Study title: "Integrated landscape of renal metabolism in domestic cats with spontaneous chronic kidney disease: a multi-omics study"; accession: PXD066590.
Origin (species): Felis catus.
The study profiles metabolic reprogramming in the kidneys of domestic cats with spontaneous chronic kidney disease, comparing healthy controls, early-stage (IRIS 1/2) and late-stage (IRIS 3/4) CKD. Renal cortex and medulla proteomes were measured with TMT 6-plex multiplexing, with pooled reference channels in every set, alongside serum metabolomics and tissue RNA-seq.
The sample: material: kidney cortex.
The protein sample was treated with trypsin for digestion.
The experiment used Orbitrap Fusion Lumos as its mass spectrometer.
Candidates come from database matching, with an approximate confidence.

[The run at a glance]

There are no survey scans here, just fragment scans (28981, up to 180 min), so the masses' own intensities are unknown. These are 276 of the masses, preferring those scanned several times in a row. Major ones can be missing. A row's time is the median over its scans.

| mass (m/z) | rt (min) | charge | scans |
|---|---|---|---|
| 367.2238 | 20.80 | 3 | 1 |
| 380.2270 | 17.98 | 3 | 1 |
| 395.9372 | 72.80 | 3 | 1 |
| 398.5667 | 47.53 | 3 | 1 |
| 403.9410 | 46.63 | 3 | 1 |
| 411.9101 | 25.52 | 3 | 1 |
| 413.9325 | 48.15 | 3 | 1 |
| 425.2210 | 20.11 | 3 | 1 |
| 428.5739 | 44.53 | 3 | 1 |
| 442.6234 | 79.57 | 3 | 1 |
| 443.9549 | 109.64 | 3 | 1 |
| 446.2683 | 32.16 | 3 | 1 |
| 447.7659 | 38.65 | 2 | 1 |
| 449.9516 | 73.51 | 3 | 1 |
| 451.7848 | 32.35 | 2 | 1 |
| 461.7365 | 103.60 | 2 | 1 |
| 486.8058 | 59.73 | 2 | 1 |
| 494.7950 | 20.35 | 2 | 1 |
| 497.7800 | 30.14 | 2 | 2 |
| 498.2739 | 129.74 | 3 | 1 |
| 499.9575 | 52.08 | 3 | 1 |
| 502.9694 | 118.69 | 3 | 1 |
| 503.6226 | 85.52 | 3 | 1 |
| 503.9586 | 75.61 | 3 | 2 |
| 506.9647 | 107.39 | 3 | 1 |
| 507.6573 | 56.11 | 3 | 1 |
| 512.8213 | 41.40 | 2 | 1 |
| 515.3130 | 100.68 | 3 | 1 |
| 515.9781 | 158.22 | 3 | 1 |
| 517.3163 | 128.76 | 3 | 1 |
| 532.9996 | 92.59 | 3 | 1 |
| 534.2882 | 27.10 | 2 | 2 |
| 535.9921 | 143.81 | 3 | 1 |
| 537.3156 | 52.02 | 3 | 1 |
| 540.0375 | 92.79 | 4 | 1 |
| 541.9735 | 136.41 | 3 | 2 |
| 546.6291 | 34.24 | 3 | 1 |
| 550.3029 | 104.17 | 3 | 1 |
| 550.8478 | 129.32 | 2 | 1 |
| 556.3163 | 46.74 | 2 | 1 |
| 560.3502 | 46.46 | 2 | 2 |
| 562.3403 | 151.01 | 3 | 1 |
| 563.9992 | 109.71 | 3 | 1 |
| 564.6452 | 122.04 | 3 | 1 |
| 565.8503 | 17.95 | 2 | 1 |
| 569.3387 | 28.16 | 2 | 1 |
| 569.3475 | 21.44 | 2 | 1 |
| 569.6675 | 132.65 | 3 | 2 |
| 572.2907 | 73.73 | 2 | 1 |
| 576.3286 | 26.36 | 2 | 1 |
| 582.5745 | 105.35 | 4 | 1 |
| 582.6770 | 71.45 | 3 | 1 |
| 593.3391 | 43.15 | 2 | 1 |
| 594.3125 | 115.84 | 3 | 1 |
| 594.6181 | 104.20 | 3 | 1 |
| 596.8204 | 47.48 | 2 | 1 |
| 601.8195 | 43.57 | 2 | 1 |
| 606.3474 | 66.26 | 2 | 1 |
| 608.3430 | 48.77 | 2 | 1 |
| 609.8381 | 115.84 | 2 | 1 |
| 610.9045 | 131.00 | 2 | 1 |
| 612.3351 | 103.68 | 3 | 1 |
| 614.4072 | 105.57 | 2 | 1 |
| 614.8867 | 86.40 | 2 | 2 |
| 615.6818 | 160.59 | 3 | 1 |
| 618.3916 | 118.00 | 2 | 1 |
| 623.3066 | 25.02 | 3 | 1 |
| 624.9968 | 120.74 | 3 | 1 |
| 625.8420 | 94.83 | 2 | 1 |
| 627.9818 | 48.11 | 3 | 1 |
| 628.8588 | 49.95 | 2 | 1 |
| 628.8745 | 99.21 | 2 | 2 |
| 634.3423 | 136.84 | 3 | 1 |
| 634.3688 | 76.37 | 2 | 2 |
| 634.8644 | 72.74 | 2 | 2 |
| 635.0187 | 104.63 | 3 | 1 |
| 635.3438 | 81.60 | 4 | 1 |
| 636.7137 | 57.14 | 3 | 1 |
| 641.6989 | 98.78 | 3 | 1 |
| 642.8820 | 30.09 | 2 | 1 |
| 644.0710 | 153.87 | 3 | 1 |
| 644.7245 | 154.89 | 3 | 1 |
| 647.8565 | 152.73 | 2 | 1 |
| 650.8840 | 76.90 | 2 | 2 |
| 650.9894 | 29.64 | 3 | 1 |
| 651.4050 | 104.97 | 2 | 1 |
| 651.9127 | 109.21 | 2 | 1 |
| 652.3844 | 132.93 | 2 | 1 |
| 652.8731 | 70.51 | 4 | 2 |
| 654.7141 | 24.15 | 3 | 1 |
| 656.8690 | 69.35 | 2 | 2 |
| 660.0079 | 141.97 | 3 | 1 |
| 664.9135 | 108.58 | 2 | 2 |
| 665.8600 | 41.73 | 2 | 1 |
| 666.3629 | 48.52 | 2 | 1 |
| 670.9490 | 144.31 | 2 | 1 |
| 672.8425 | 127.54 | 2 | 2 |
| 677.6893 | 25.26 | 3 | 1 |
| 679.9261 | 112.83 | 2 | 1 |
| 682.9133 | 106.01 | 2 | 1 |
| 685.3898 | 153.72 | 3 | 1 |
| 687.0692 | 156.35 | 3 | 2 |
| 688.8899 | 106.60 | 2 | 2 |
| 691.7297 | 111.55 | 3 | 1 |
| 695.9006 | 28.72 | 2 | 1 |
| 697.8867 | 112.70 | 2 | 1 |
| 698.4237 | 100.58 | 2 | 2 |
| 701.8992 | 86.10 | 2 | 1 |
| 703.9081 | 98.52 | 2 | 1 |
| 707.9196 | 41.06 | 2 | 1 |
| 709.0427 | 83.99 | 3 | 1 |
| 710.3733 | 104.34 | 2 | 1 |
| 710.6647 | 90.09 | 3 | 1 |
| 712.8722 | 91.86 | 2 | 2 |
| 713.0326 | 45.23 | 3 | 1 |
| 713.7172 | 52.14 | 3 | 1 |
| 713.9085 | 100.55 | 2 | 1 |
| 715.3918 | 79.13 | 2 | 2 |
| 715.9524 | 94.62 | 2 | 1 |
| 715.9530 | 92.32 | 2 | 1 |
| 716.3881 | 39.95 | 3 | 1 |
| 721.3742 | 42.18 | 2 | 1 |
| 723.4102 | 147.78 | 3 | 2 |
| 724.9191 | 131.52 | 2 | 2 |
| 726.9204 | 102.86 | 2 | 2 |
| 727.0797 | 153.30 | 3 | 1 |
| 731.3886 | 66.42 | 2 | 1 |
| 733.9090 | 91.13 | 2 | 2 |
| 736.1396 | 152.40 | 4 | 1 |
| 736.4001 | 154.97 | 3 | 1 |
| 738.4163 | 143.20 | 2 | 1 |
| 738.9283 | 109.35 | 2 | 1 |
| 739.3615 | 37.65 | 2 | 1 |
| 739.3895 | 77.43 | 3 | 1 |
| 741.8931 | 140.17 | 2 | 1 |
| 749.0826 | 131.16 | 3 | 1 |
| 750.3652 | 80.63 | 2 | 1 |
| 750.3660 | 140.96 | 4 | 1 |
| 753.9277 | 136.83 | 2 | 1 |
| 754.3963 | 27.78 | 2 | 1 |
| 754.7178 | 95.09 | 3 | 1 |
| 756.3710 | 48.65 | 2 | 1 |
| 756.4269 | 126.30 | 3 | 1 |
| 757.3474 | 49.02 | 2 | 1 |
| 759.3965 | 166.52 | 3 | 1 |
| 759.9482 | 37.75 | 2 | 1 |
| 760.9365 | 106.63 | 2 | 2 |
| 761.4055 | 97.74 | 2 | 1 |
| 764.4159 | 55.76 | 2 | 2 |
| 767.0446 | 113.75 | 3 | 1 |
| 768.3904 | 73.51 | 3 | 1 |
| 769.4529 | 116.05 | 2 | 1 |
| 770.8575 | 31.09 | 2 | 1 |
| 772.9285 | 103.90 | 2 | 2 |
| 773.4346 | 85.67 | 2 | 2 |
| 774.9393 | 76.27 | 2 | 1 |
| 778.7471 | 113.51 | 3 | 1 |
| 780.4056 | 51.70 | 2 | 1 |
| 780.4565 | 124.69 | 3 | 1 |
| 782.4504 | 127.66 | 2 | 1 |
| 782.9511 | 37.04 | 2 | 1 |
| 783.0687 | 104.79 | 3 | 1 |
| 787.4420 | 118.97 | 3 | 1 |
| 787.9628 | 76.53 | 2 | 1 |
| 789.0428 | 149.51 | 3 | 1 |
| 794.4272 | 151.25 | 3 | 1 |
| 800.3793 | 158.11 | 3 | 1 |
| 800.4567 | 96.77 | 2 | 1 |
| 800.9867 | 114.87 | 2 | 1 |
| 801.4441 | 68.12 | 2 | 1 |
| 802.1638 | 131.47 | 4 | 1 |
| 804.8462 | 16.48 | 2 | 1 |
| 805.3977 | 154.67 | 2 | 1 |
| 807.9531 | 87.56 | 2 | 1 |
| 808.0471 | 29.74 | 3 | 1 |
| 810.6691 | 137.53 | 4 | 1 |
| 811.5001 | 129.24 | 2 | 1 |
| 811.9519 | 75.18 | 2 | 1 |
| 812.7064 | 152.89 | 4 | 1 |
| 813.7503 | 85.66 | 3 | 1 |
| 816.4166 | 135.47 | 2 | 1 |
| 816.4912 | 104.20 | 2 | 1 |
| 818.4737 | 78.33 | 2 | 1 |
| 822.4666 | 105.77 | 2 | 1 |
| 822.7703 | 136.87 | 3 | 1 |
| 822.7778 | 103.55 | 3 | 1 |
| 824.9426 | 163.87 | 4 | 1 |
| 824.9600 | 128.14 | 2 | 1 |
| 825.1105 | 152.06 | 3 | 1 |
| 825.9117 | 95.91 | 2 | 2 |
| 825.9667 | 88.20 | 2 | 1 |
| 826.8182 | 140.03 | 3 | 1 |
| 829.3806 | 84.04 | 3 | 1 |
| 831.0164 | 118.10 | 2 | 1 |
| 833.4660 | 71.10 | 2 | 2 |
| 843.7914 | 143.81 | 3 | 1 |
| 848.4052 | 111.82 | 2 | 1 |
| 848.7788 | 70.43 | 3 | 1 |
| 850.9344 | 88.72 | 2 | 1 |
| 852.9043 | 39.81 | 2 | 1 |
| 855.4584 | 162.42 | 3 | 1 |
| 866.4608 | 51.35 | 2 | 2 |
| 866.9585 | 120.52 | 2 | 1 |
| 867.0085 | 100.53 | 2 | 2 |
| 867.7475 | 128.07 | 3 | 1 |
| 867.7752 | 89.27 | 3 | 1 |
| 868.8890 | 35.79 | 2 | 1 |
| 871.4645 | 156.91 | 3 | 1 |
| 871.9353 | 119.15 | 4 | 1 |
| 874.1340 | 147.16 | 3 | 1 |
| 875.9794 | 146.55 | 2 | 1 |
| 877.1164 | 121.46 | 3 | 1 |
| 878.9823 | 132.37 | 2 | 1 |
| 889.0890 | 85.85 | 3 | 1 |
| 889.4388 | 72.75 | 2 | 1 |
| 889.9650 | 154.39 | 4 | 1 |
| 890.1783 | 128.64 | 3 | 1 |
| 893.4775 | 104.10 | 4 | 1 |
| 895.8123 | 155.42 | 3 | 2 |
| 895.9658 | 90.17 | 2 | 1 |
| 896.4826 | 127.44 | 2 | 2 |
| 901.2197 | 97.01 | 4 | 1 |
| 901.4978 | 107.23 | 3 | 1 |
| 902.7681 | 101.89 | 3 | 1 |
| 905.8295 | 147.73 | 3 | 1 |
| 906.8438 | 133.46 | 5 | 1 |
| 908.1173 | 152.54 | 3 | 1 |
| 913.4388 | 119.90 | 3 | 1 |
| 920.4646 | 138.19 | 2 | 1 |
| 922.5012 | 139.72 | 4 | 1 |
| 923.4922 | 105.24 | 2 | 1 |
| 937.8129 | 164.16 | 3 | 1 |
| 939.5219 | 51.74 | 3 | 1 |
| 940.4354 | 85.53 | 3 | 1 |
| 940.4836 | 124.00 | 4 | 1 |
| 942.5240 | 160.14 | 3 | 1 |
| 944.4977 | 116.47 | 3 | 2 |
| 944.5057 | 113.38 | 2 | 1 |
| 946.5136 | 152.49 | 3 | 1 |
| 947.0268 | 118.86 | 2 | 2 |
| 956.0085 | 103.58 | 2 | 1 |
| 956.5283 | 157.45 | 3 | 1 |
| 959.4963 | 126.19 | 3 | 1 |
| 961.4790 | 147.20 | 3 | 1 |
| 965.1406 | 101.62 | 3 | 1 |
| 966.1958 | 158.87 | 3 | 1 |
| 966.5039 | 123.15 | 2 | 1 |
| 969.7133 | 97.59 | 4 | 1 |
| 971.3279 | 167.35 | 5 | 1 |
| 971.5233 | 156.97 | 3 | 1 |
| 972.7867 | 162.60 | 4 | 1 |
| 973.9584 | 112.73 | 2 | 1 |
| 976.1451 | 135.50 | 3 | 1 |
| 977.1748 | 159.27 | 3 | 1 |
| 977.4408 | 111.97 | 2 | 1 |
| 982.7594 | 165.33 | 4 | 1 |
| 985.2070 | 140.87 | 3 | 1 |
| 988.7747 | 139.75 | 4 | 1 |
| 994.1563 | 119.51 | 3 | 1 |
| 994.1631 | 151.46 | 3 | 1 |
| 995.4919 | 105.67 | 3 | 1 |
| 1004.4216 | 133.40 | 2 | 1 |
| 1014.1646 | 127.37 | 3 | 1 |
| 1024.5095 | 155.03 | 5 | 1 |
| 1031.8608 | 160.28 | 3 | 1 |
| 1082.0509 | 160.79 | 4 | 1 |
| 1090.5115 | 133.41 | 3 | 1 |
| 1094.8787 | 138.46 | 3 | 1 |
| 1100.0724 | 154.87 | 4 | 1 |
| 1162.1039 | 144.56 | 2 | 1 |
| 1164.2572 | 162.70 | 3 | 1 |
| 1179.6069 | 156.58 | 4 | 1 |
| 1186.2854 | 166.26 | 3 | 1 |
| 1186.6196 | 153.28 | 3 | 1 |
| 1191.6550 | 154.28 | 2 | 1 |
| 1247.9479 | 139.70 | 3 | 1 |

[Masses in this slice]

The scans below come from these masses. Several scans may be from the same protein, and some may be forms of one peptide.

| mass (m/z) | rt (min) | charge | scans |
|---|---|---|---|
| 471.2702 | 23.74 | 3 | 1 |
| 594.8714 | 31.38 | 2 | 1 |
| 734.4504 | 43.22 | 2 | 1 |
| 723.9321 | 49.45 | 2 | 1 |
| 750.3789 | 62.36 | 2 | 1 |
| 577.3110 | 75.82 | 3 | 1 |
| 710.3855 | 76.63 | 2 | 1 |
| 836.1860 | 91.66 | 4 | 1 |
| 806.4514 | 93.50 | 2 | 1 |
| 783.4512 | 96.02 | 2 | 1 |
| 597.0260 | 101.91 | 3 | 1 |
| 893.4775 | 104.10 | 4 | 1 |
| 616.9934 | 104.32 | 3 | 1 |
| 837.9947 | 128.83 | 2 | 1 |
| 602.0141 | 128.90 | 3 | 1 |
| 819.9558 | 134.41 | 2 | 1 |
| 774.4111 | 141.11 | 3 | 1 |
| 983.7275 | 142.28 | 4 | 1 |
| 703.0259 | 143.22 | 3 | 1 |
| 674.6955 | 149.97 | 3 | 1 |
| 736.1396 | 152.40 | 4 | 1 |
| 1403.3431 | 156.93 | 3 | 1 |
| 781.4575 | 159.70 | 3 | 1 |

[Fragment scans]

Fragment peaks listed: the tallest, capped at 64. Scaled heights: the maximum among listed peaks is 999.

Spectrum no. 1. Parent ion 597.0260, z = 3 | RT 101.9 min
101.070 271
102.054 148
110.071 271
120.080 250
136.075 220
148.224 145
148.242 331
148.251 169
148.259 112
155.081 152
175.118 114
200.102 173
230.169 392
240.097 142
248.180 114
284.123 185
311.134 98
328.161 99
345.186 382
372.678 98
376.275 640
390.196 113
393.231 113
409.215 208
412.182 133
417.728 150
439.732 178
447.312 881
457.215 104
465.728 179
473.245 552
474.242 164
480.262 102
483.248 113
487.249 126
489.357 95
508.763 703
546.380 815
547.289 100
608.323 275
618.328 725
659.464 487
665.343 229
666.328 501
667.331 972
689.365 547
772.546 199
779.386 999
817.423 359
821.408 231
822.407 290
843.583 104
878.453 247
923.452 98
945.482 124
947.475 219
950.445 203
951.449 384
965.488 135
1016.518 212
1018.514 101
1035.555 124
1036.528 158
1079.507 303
Leading candidate: (+229.16)-DTTAAQQALLVAK(+229.16) via the M+1 peak (prob. 99%)
Peak identities:
376.275	y1
447.312	y2
546.380	y3
659.464	y4
772.546	y5
843.583	y6
547.289	b3
618.328	b4
689.365	b5
817.423	b6
945.482	b7
1016.518	b8
328.161	int AQQ
101.070	imm. Q
230.169	intact tag

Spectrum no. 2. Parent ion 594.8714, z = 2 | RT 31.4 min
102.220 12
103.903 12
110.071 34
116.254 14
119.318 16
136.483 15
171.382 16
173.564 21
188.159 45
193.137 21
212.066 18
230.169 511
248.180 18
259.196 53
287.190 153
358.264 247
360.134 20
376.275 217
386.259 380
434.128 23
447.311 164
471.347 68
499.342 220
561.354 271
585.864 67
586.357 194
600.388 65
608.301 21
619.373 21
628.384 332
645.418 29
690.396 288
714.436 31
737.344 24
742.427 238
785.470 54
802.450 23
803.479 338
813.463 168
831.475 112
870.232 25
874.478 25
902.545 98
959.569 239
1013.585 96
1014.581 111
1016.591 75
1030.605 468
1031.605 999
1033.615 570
Leading candidate: (+229.16)-GVIENAK(+229.16) (prob. 99%)
Peak identities:
376.275	y1
447.311	y2
561.354	y3
690.396	y4
803.479	y5
902.545	y6
287.190	b1
386.259	b2
499.342	b3
628.384	b4
742.427	b5
813.463	b6
785.470	y5-H2O
259.196	a1
358.264	a2
471.347	a3
600.388	a4
714.436	a5
585.864	parent-H2O^2
586.357	parent-NH3^2
230.169	intact tag

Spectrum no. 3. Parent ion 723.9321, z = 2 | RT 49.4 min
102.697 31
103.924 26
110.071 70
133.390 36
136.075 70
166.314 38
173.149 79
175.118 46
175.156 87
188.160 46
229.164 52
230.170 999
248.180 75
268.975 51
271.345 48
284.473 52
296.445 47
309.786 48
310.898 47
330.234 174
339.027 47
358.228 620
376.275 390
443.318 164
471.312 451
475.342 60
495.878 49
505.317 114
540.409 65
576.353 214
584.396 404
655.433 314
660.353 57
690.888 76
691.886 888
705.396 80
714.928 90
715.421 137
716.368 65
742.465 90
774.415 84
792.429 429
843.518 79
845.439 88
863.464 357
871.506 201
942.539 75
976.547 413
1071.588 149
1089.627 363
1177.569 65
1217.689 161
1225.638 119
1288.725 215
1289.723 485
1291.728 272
Leading candidate: (+229.16)-QILASEAEK(+229.16) (prob. 99%)
Peak identities:
376.275	y1
505.317	y2
576.353	y3
705.396	y4
792.429	y5
863.464	y6
976.547	y7
1089.627	y8
358.228	b1
471.312	b2
584.396	b3
655.433	b4
742.465	b5
871.506	b6
942.539	b7
1071.588	b8
774.415	y5-H2O
330.234	a1
443.318	a2
714.928	parent-H2O^2
715.421	parent-NH3^2
230.170	intact tag

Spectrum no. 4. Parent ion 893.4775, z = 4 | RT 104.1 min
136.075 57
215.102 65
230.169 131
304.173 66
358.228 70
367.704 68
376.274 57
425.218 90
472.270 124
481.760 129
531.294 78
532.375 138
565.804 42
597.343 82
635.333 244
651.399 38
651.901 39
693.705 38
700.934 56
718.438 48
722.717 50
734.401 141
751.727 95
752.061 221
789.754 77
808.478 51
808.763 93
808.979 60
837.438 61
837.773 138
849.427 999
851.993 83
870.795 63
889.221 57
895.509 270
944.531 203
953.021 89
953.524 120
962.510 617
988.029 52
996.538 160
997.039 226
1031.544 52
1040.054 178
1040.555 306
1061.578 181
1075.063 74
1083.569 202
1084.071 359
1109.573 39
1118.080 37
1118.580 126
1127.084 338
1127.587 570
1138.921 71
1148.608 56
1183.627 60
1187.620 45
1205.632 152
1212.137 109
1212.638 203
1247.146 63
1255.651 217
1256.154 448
Leading candidate: (+229.16)-QNYVDLVSGLSSSSDSSSQVK(+229.16)PEADRK(+229.16) (prob. 99%)
Peak identities:
376.274	y1
532.375	y2
718.438	y4
944.531	y6
651.399	y7^2
700.934	y8^2
808.478	y10^2
851.993	y11^2
895.509	y12^2
597.343	y12^3
953.021	y13^2
996.538	y14^2
1040.054	y15^2
693.705	y15^3
1083.569	y16^2
722.717	y16^3
1127.084	y17^2
751.727	y17^3
1183.627	y18^2
1212.137	y19^2
1255.651	y20^2
837.438	y20^3
358.228	b1
472.270	b2
635.333	b3
734.401	b4
849.427	b5
962.510	b6
1061.578	b7
1148.608	b8
1205.632	b9
988.029	y14-NH3^2
1031.544	y15-NH3^2
1075.063	y16-NH3^2
1118.080	y17-H2O^2
1118.580	y17-NH3^2
1247.146	y20-NH3^2
1187.620	b9-H2O
889.221	parent-NH3^4
215.102	int VD
136.075	imm. Y
230.169	intact tag
651.901	y7^2 iso1
752.061	y17^3 iso1
808.979	y10^2 iso1
837.773	y20^3 iso1
953.524	y13^2 iso1
997.039	y14^2 iso1
1040.555	y15^2 iso1
1084.071	y16^2 iso1
1127.587	y17^2 iso1
1212.638	y19^2 iso1
1256.154	y20^2 iso1

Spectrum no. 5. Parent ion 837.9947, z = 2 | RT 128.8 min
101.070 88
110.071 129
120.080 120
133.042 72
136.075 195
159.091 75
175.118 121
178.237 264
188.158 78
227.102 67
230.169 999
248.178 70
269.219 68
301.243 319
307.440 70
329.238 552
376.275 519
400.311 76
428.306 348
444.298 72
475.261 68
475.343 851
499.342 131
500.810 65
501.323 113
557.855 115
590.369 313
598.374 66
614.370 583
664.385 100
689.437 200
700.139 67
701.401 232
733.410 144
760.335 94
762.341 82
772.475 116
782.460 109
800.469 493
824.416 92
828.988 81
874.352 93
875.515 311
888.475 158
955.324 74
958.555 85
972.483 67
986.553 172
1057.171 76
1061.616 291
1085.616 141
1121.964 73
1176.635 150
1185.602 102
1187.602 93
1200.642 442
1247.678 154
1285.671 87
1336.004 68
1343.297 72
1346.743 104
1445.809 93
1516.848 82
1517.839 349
Leading candidate: (+229.16)-VVADSVWVDVK(+229.16) (prob. 99%)
Peak identities:
376.275	y1
475.343	y2
590.369	y3
689.437	y4
875.515	y5
1061.616	y7
1176.635	y8
1247.678	y9
1346.743	y10
329.238	b1
428.306	b2
499.342	b3
614.370	b4
701.401	b5
800.469	b6
986.553	b7
1085.616	b8
1200.642	b9
782.460	b6-H2O
301.243	a1
400.311	a2
772.475	a6
958.555	a7
828.988	parent-H2O^2
159.091	imm. W
230.169	intact tag

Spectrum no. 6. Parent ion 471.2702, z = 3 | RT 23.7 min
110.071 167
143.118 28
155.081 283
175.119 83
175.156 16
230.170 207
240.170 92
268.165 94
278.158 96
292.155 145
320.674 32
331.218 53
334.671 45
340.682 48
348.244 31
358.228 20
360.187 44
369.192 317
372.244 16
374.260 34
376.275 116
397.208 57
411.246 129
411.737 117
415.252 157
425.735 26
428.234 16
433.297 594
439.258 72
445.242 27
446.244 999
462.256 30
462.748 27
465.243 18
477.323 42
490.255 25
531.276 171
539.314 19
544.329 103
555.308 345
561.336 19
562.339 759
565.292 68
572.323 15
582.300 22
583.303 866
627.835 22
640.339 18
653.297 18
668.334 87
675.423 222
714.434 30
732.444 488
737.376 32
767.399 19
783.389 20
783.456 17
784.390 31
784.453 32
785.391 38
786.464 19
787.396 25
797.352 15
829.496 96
Leading candidate: (+229.16)-TDHPGIEGK(+229.16) (prob. 99%)
Peak identities:
376.275	y1
433.297	y2
562.339	y3
675.423	y4
732.444	y5
829.496	y6
415.252	y6^2
331.218	b1
446.244	b2
583.303	b3
292.155	b3^2
340.682	b4^2
737.376	b5
369.192	b5^2
425.735	b6^2
490.255	b7^2
544.329	y3-H2O
714.434	y5-H2O
428.234	b2-H2O
565.292	b3-H2O
360.187	b5-H2O^2
555.308	a3
155.081	int PG
268.165	int PGI
397.208	int PGIE
110.071	imm. H
230.170	intact tag

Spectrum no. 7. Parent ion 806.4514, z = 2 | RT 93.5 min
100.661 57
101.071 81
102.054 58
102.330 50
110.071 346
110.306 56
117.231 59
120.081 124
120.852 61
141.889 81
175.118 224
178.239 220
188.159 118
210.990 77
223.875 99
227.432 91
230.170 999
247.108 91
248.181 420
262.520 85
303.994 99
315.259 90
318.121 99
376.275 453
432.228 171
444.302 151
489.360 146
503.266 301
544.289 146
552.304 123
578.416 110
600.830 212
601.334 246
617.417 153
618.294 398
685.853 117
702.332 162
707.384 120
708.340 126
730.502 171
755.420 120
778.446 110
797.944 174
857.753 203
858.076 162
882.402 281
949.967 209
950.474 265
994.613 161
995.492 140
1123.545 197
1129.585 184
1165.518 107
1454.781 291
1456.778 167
Leading candidate: (+229.16)-SADDTYLQLK(+229.16) (prob. 98%)
Peak identities:
376.275	y1
489.360	y2
617.417	y3
730.502	y4
994.613	y6
503.266	b3
618.294	b4
882.402	b6
995.492	b7
1123.545	b8
797.944	parent-NH3^2
101.071	imm. Q
230.170	intact tag

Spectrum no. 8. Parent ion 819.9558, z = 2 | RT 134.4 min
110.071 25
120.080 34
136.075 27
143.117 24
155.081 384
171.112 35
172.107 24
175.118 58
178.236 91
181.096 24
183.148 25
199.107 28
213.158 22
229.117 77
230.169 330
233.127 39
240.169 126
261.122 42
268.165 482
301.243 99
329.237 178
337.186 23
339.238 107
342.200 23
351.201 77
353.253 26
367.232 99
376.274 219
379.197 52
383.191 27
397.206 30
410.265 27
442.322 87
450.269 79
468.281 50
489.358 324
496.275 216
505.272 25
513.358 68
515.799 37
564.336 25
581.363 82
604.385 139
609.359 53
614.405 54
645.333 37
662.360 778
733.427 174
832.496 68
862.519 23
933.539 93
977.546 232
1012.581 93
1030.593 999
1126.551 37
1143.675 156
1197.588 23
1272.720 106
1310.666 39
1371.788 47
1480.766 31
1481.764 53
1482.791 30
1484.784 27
Leading candidate: (+229.16)-VLATTFDPYLGGR (prob. 99%)
Peak identities:
175.118	y1
662.360	y6
1126.551	y10
1197.588	y11
1310.666	y12
329.237	b1
442.322	b2
513.358	b3
614.405	b4
862.519	b6
977.546	b7
645.333	y6-NH3
301.243	a1
120.080	imm. F
136.075	imm. Y
230.169	intact tag

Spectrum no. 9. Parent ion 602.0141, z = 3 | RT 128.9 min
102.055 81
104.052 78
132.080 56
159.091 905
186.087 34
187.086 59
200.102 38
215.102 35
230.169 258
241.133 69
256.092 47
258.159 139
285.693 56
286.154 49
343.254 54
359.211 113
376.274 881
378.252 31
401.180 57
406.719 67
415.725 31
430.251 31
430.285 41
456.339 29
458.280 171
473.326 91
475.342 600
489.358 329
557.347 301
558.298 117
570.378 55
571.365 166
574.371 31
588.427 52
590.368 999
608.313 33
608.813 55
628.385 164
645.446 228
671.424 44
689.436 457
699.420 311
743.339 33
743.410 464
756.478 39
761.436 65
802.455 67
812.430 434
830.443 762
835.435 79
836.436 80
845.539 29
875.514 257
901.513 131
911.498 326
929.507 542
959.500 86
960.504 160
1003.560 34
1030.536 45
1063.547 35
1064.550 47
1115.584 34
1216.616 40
Compared with scan 5, the neutral mass is about 129.05 Da heavier. Recurring here: scan 5's y1, y2, y3, y4 and y5. Moved by the same mass: that scan's b1 to 458.280 (b2 here), b2 to 557.347 (b3 here), b3 to 628.385 (b4 here), b4 to 743.410 (b5 here), b5 to 830.443 (b6 here).
Leading candidate: (+229.16)-EVVADSVWVDVK(+229.16) (prob. 99%)
Peak identities:
376.274	y1
475.342	y2
590.368	y3
689.436	y4
875.514	y5
359.211	b1
458.280	b2
557.347	b3
628.385	b4
743.410	b5
830.443	b6
929.507	b7
1115.584	b8
671.424	y4-H2O
812.430	b6-H2O
911.498	b7-H2O
430.285	a2
901.513	a7
215.102	int VD
258.159	int VW-CO
286.154	int VW
401.180	int WVD
102.055	imm. E
159.091	imm. W
230.169	intact tag

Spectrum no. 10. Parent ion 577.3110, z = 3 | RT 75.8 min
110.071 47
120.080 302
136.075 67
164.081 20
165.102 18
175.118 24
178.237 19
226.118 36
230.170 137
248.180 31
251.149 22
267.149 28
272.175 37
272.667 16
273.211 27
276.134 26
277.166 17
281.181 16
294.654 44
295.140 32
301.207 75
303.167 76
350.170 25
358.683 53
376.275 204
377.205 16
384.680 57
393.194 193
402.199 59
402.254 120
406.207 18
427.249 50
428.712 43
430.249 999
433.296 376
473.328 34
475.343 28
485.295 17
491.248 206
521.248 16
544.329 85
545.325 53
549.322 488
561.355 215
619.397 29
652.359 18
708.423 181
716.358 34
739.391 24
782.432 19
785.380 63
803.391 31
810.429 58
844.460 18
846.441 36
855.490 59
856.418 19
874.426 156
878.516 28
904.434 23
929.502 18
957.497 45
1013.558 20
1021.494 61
Leading candidate: not identified

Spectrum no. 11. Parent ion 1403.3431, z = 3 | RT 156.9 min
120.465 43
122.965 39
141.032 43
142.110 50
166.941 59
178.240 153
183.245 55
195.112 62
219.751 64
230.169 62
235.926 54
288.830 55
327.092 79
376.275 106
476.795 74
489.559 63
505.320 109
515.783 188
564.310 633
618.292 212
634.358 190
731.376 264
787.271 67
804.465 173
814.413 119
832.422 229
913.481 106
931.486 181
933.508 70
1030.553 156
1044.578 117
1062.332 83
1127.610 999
Leading candidate: (+229.16)-DDSAITVLTGN(+0.98)GDYYSSGNDLTNFTDIPPEGIEEK(+229.16) via the M+1 peak (prob. 60%) or (+229.16)-DDSAITVLTGNGDYYSSGNDLTN(+0.98)FTDIPPEGIEEK(+229.16) via the M+1 peak (prob. 15%) or (+229.16)-DDSAITVLTGNGDYYSSGN(+0.98)DLTNFTDIPPEGIEEK(+229.16) via the M+1 peak (prob. 15%)
Peak identities for the leading candidate:
376.275	y1
505.320	y2
634.358	y3
804.465	y5
933.508	y6
1030.553	y7
515.783	y7^2
1127.610	y8
564.310	y8^2
618.292	b4
731.376	b5
832.422	b6
931.486	b7
1044.578	b8
814.413	b6-H2O
913.481	b7-H2O
195.112	int PP
230.169	intact tag

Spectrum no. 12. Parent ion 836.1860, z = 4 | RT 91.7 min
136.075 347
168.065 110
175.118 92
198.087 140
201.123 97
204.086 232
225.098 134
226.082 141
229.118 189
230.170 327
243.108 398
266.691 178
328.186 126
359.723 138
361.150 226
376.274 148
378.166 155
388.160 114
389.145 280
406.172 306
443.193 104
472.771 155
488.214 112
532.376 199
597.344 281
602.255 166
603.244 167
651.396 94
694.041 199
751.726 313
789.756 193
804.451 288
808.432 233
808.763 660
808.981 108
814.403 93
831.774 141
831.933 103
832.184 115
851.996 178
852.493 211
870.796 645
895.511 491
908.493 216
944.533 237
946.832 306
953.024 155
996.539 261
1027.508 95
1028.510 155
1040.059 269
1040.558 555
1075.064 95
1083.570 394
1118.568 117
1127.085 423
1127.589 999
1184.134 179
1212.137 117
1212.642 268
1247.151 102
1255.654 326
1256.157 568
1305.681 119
Against scan 4, this peptide measures about 229.17 Da lighter. Shared peaks include that scan's y13^2, y14^2, y15^2, y16^2, y17^2, y17^3, y19^2 and y20^2. Shifted by that mass: scan 4's b2 to 243.108, b3 to 406.172.
Leading candidate: QNYVDLVSGLSSSSDSSSQVK(+229.16)PEADRK(+229.16) (prob. 99%)
Peak identities:
376.274	y1
532.376	y2
266.691	y2^2
359.723	y4^2
944.533	y6
472.771	y6^2
651.396	y7^2
851.996	y11^2
895.511	y12^2
597.344	y12^3
953.024	y13^2
996.539	y14^2
1040.059	y15^2
1083.570	y16^2
1127.085	y17^2
751.726	y17^3
1212.137	y19^2
808.432	y19^3
1255.654	y20^2
243.108	b2
406.172	b3
1075.064	y16-NH3^2
1118.568	y17-NH3^2
1247.151	y20-NH3^2
225.098	b2-H2O
226.082	b2-NH3
388.160	b3-H2O
389.145	b3-NH3
488.214	b4-NH3
602.255	b5-H2O
603.244	b5-NH3
814.403	b7-H2O
831.933	parent-NH3^4
201.123	int LS
229.118	int DL
328.186	int VDL
378.166	int YVD
136.075	imm. Y
230.170	intact tag
808.763	y19^3 iso1
832.184	parent-NH3^4 iso1
852.493	y11^2 iso1
1040.558	y15^2 iso1
1127.589	y17^2 iso1
1212.642	y19^2 iso1
1256.157	y20^2 iso1

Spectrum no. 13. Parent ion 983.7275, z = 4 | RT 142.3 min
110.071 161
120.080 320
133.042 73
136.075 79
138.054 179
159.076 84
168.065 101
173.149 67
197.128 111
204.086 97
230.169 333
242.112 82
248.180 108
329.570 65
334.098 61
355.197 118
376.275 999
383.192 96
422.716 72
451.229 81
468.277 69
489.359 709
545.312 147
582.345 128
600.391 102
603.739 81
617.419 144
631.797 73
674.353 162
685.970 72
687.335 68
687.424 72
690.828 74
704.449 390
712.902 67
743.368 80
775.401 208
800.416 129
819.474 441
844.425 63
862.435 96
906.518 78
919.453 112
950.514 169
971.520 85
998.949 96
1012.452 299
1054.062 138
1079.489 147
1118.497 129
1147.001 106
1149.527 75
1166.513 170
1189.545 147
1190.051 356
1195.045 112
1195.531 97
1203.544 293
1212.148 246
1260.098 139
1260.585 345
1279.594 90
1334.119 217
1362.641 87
Leading candidate: (+229.16)-VTDETSGC(+57.02)SLTC(+57.02)AQFHPDGLIFGTGTMDSQIK(+229.16) (prob. 99%)
Peak identities:
376.275	y1
489.359	y2
617.419	y3
704.449	y4
819.474	y5
950.514	y6
545.312	b3
674.353	b4
775.401	b5
862.435	b6
919.453	b7
1079.489	b8
1166.513	b9
1279.594	b10
1012.452	b16^2
1118.497	b18^2
1147.001	b19^2
1203.544	b20^2
1260.098	b21^2
600.391	y3-NH3
687.424	y4-NH3
844.425	b6-H2O
1362.641	b11-H2O
159.076	int GT
383.192	int PDGL
110.071	imm. H
120.080	imm. F
133.042	imm. C(cam)
230.169	intact tag

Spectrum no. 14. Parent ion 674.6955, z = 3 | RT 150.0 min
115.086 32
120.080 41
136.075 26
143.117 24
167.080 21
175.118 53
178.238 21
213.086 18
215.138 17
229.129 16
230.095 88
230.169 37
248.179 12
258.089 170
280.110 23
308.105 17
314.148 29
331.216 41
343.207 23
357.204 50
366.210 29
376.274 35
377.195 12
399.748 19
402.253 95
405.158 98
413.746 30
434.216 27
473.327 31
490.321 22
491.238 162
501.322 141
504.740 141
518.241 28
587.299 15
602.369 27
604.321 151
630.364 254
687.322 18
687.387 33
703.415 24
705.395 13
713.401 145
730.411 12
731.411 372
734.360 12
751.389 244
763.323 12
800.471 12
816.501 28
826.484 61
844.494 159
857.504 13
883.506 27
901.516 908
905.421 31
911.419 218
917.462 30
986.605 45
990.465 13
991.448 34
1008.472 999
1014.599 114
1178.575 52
Leading candidate: (+229.16)-TAVETLGIPC(+57.02)FLGGMAR (prob. 99%)
Peak identities:
175.118	y1
377.195	y3
434.216	y4
491.238	y5
604.321	y6
751.389	y7
911.419	y8
1008.472	y9
504.740	y9^2
1178.575	y11
331.216	b1
402.253	b2
501.322	b3
630.364	b4
731.411	b5
844.494	b6
901.516	b7
1014.599	b8
229.129	y2-NH3
587.299	y6-NH3
734.360	y7-NH3
991.448	y9-NH3
713.401	b5-H2O
826.484	b6-H2O
883.506	b7-H2O
473.327	a3
602.369	a4
703.415	a5
816.501	a6
986.605	a8
215.138	int TL
230.095	int PC(+57.02)-CO
258.089	int PC(+57.02)
280.110	int C(+57.02)F-CO
308.105	int C(+57.02)F
405.158	int PC(+57.02)F
518.241	int IPC(+57.02)F
120.080	imm. F
230.169	intact tag

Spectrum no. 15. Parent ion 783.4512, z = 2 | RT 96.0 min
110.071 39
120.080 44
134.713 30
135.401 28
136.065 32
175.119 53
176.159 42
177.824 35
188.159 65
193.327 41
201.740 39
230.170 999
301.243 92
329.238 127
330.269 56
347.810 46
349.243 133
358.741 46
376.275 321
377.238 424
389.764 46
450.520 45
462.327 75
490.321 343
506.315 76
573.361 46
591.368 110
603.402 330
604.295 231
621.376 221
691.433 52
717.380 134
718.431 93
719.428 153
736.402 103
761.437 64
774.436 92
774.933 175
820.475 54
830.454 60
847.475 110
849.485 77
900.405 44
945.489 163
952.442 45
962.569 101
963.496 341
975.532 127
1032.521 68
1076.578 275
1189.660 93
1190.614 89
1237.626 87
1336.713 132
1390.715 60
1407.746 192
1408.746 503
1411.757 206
Leading candidate: (+229.16)-FITQEDLNK(+229.16) (prob. 99%)
Peak identities:
376.275	y1
603.402	y3
718.431	y4
847.475	y5
975.532	y6
1189.660	y8
377.238	b1
490.321	b2
591.368	b3
719.428	b4
963.496	b6
1076.578	b7
1190.614	b8
573.361	b3-H2O
830.454	b5-H2O
945.489	b6-H2O
349.243	a1
462.327	a2
691.433	a4
774.436	parent-H2O^2
774.933	parent-NH3^2
120.080	imm. F
230.170	intact tag

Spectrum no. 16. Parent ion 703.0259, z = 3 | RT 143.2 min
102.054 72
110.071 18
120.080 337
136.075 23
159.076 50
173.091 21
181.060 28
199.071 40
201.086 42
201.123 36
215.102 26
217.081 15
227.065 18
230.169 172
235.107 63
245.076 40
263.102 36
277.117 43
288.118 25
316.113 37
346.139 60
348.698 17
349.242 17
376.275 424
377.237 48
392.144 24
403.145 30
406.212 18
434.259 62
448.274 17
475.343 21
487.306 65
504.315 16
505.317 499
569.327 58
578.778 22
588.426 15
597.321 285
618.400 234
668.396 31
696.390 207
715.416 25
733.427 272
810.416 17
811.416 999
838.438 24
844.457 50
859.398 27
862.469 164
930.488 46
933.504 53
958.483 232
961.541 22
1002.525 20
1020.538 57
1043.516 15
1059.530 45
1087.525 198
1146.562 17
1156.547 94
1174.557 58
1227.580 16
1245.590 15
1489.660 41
Leading candidate: (+229.16)-FGYVDFESAEDLEK(+229.16) (prob. 99%)
Peak identities:
376.275	y1
505.317	y2
618.400	y3
733.427	y4
862.469	y5
933.504	y6
1020.538	y7
377.237	b1
434.259	b2
597.321	b3
696.390	b4
811.416	b5
958.483	b6
1087.525	b7
1174.557	b8
1245.590	b9
1489.660	b11
487.306	y2-H2O
715.416	y4-H2O
844.457	y5-H2O
1002.525	y7-H2O
1156.547	b8-H2O
1227.580	b9-H2O
349.242	a1
569.327	a3
668.396	a4
930.488	a6
1059.530	a7
1146.562	a8
159.076	int SA
173.091	int AE-CO
199.071	int ES-H2O
201.086	int AE
215.102	int VD
217.081	int ES
227.065	int ED-H2O
235.107	int DF-CO
245.076	int ED
263.102	int DF
277.117	int FE
288.118	int ESA
316.113	int AED
392.144	int DFE
403.145	int SAED
102.054	imm. E
120.080	imm. F
136.075	imm. Y
230.169	intact tag

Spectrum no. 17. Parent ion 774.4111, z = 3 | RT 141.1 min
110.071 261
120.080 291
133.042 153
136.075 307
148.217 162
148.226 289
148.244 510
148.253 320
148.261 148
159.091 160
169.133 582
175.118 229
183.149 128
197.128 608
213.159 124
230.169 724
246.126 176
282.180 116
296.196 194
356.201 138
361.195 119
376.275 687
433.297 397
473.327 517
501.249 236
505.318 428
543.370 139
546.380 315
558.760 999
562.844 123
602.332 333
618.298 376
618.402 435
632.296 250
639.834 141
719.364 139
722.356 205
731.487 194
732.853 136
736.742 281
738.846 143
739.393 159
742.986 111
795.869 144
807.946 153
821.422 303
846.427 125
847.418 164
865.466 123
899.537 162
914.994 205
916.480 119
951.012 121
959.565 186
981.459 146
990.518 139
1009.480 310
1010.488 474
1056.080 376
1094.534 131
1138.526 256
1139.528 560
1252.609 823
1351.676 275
Leading candidate: (+229.16)-EVGSHFDDFVNNLIEK(+229.16) (prob. 99%)
Peak identities:
376.275	y1
505.318	y2
618.402	y3
731.487	y4
959.565	y6
602.332	b4
739.393	b5
501.249	b7^2
558.760	b8^2
632.296	b9^2
738.846	b11^2
795.869	b12^2
361.195	b5-H2O^2
110.071	imm. H
120.080	imm. F
230.169	intact tag

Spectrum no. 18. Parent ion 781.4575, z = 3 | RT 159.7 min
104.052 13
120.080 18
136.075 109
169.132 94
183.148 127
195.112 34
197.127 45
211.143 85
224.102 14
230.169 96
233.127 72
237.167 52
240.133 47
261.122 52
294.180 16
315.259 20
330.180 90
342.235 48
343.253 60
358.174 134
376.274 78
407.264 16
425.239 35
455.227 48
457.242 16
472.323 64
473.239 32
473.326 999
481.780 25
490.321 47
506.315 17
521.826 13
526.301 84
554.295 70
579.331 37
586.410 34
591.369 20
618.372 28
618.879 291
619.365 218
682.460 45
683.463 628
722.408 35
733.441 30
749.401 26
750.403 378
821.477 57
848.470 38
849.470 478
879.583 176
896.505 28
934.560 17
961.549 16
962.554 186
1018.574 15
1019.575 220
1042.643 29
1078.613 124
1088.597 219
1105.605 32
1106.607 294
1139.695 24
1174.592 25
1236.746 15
Leading candidate: (+229.16)-LFEMVLGSPPYPVPLPK(+229.16) (prob. 99%)
Peak identities:
376.274	y1
473.326	y2
237.167	y2^2
586.410	y3
683.463	y4
342.235	y4^2
879.583	y6
1042.643	y7
521.826	y7^2
1139.695	y8
1236.746	y9
618.879	y9^2
343.253	b1
490.321	b2
619.365	b3
750.403	b4
849.470	b5
962.554	b6
1019.575	b7
1106.607	b8
1088.597	b8-H2O
315.259	a1
591.369	a3
722.408	a4
821.477	a5
934.560	a6
1078.613	a8
169.132	int PV-CO
183.148	int PL-CO
195.112	int PP
197.127	int PV
211.143	int PL
233.127	int PY-CO
261.122	int PY
294.180	int PVP
358.174	int PPY
407.264	int PVPL
455.227	int PPYP
457.242	int PYPV
473.239	int EMVL
554.295	int PPYPV
104.052	imm. M
120.080	imm. F
136.075	imm. Y
230.169	intact tag

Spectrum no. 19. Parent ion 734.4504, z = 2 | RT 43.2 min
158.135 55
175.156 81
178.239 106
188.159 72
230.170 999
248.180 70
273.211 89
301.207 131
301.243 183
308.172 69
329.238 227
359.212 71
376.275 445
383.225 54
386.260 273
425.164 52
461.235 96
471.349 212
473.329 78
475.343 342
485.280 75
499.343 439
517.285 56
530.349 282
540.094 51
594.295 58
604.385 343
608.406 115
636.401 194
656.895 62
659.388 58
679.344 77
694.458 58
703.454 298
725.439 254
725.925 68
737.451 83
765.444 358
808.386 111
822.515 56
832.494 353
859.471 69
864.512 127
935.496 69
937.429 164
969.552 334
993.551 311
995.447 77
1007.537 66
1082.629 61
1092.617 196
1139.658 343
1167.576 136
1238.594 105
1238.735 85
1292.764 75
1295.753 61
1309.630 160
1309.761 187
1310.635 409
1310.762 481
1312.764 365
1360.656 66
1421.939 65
Leading candidate: (+229.16)-VGLHEVEVK(+229.16) (prob. 99%)
Peak identities:
376.275	y1
475.343	y2
604.385	y3
703.454	y4
832.494	y5
969.552	y6
485.280	y6^2
1082.629	y7
1139.658	y8
329.238	b1
386.260	b2
499.343	b3
636.401	b4
765.444	b5
383.225	b5^2
864.512	b6
993.551	b7
1092.617	b8
301.243	a1
471.349	a3
608.406	a4
737.451	a5
725.439	parent-H2O^2
308.172	int GLH
230.170	intact tag

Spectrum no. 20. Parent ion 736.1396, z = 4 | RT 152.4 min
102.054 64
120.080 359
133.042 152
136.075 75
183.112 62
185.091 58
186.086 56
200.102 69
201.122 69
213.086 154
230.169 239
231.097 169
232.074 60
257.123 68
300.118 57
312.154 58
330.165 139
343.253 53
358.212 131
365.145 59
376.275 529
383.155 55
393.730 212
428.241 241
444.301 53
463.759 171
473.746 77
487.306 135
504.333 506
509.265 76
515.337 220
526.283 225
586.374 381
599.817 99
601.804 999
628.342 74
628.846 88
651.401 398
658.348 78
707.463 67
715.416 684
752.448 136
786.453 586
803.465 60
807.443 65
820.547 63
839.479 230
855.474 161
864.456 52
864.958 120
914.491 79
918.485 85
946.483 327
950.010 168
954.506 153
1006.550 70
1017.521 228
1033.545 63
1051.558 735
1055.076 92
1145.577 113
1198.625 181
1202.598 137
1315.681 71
Leading candidate: (+229.16)-ITAAEAC(+57.02)AQGLVTEVFPDSTFQK(+229.16) (prob. 99%)
Peak identities:
376.275	y1
504.333	y2
651.401	y3
752.448	y4
839.479	y5
954.506	y6
1051.558	y7
526.283	y7^2
1198.625	y8
599.817	y8^2
343.253	b1
444.301	b2
515.337	b3
586.374	b4
715.416	b5
786.453	b6
946.483	b7
1017.521	b8
1145.577	b9
1202.598	b10
1315.681	b11
487.306	y2-NH3
1033.545	y7-H2O
918.485	a7
183.112	int VT-H2O
185.091	int PD-CO
186.086	int QG
200.102	int AQ
201.122	int VT
213.086	int PD
231.097	int TE
232.074	int AC(+57.02)
257.123	int AQG
300.118	int PDS
312.154	int VTE-H2O
330.165	int VTE
102.054	imm. E
120.080	imm. F
133.042	imm. C(cam)
230.169	intact tag

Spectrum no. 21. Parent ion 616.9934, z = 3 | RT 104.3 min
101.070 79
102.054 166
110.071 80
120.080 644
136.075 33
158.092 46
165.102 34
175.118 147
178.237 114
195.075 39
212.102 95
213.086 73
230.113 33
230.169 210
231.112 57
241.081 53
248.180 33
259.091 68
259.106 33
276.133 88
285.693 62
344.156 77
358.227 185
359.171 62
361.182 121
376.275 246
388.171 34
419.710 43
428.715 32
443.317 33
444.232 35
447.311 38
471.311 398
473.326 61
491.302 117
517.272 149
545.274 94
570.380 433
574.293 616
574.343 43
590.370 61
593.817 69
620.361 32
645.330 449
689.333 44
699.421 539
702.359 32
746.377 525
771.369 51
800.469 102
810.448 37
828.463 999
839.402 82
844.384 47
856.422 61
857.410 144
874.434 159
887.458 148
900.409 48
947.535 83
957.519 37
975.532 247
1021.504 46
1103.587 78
Leading candidate: (+229.16)-QLVEEFQTAGGVGER (prob. 99%)
Peak identities:
175.118	y1
361.182	y3
517.272	y5
574.293	y6
645.330	y7
746.377	y8
874.434	y9
1021.504	y10
358.227	b1
471.311	b2
570.380	b3
699.421	b4
828.463	b5
975.532	b6
1103.587	b7
158.092	y1-NH3
344.156	y3-NH3
856.422	y9-H2O
857.410	y9-NH3
428.715	y9-H2O^2
810.448	b5-H2O
957.519	b6-H2O
443.317	a2
800.469	a5
947.535	a6
212.102	int QT-H2O
230.113	int QT
241.081	int EE-H2O
259.091	int EE
276.133	int FQ
101.070	imm. Q
102.054	imm. E
120.080	imm. F
230.169	intact tag

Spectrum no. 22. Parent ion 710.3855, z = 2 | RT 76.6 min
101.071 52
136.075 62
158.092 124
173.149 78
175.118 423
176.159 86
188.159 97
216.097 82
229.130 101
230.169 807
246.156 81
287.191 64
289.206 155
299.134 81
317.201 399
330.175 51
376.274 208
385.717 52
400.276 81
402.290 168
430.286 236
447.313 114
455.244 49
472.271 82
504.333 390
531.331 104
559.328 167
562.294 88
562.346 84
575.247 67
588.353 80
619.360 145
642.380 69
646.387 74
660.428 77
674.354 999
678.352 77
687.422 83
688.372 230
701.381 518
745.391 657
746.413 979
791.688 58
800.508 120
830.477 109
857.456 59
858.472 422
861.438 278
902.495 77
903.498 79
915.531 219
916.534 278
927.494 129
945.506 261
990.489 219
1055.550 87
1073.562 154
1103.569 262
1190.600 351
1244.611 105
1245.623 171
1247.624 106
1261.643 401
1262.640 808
Leading candidate: (+229.16)-SLEDALSQTAR (prob. 99%)
Peak identities:
175.118	y1
246.156	y2
562.294	y5
746.413	y7
861.438	y8
990.489	y9
1103.569	y10
317.201	b1
430.286	b2
559.328	b3
674.354	b4
745.391	b5
858.472	b6
945.506	b7
1073.562	b8
158.092	y1-NH3
229.130	y2-NH3
330.175	y3-NH3
927.494	b7-H2O
1055.550	b8-H2O
289.206	a1
402.290	a2
531.331	a3
830.477	a6
701.381	parent-H2O^2
216.097	int SQ
101.071	imm. Q
230.169	intact tag

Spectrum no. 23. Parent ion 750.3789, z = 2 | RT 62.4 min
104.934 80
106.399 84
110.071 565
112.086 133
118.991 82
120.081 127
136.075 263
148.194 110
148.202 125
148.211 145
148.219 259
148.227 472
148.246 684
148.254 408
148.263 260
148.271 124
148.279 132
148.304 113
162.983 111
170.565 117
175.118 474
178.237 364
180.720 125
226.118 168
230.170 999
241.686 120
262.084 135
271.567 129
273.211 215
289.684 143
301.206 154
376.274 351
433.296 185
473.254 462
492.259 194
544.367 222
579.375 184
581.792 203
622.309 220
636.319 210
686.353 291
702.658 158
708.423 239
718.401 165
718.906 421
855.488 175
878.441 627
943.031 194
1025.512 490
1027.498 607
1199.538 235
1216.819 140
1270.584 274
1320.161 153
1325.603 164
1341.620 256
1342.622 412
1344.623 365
Leading candidate: (+229.16)-AGDYIEFHYR (prob. 99%)
Peak identities:
175.118	y1
622.309	y4
1027.498	y7
1199.538	y9
301.206	b1
473.254	b3
636.319	b4
878.441	b6
1025.512	b7
581.792	b8^2
273.211	a1
110.071	imm. H
112.086	imm. R-NH3
120.081	imm. F
136.075	imm. Y
230.170	intact tag

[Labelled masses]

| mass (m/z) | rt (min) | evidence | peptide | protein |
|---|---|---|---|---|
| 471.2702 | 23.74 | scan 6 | (+229.16)-TDHPGIEGK(+229.16) | IMMT |
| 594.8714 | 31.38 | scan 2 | (+229.16)-GVIENAK(+229.16) | IMMT |
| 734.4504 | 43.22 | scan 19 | (+229.16)-VGLHEVEVK(+229.16) | Complement C3 (A0ABI8ASK7) |
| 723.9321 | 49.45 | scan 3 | (+229.16)-QILASEAEK(+229.16) | STOML2 |
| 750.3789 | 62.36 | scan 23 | (+229.16)-AGDYIEFHYR | Complement C3 (A0ABI8ASK7) |
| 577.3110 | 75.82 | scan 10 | unknown | - |
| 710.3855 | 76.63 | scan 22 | (+229.16)-SLEDALSQTAR | IMMT |
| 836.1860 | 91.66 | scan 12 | QNYVDLVSGLSSSSDSSSQVK(+229.16)PEADRK(+229.16) | ECI2 |
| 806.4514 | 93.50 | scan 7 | (+229.16)-SADDTYLQLK(+229.16) | PLEKHA5 |
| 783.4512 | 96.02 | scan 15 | (+229.16)-FITQEDLNK(+229.16) | HSPA4L |
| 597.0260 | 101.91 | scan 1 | (+229.16)-DTTAAQQALLVAK(+229.16) via the M+1 peak | SLC12A7 |
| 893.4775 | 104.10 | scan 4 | (+229.16)-QNYVDLVSGLSSSSDSSSQVK(+229.16)PEADRK(+229.16) | ECI2 |
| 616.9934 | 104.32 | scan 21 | (+229.16)-QLVEEFQTAGGVGER | CRAT |
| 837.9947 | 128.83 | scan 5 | (+229.16)-VVADSVWVDVK(+229.16) | Complement C3 (A0ABI8ASK7) |
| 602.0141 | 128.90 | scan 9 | (+229.16)-EVVADSVWVDVK(+229.16) | Complement C3 (A0ABI8ASK7) |
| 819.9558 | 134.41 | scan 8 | (+229.16)-VLATTFDPYLGGR | HSPA4L |
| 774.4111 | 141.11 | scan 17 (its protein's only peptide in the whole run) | (+229.16)-EVGSHFDDFVNNLIEK(+229.16) | SOAT1 (rests on one peptide) |
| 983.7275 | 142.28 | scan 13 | (+229.16)-VTDETSGC(+57.02)SLTC(+57.02)AQFHPDGLIFGTGTMDSQIK(+229.16) | PRPF19 |
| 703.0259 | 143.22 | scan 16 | (+229.16)-FGYVDFESAEDLEK(+229.16) | NCL |
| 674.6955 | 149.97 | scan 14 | (+229.16)-TAVETLGIPC(+57.02)FLGGMAR | ILVBL |
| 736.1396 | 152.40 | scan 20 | (+229.16)-ITAAEAC(+57.02)AQGLVTEVFPDSTFQK(+229.16) | ECI2 |
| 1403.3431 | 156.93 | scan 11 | (+229.16)-DDSAITVLTGN(+0.98)GDYYSSGNDLTNFTDIPPEGIEEK(+229.16) via the M+1 peak (uncertain) | ECI2 |
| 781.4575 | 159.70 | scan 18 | (+229.16)-LFEMVLGSPPYPVPLPK(+229.16) | IMMT |

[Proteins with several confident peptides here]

- Scans 2, 6, 18 and 22: 4 peptides of MICOS complex subunit MIC60 (IMMT, A0ABI7VZU1). These scans cover residues 85-101, 171-179, 222-232 and 306-312 of its 757 residues.
- Scans 4, 11, 12 and 20: 3 peptides of Enoyl-CoA delta isomerase 2 (ECI2, A0ABI8A2R4). These scans cover residues 174-200, 270-304 and 394-416 of its 482 residues.
- Scans 5, 9, 19 and 23: 4 peptides of Complement C3 (C3, A0ABI8ASK7). These scans cover residues 546-557, 906-914 and 1173-1182 of its 1741 residues.
- Scans 8 and 15: 2 peptides of Heat shock protein family A (Hsp70) member 4 like (HSPA4L, A0ABI7XGG8). These scans cover residues 352-364 and 773-781 of its 970 residues.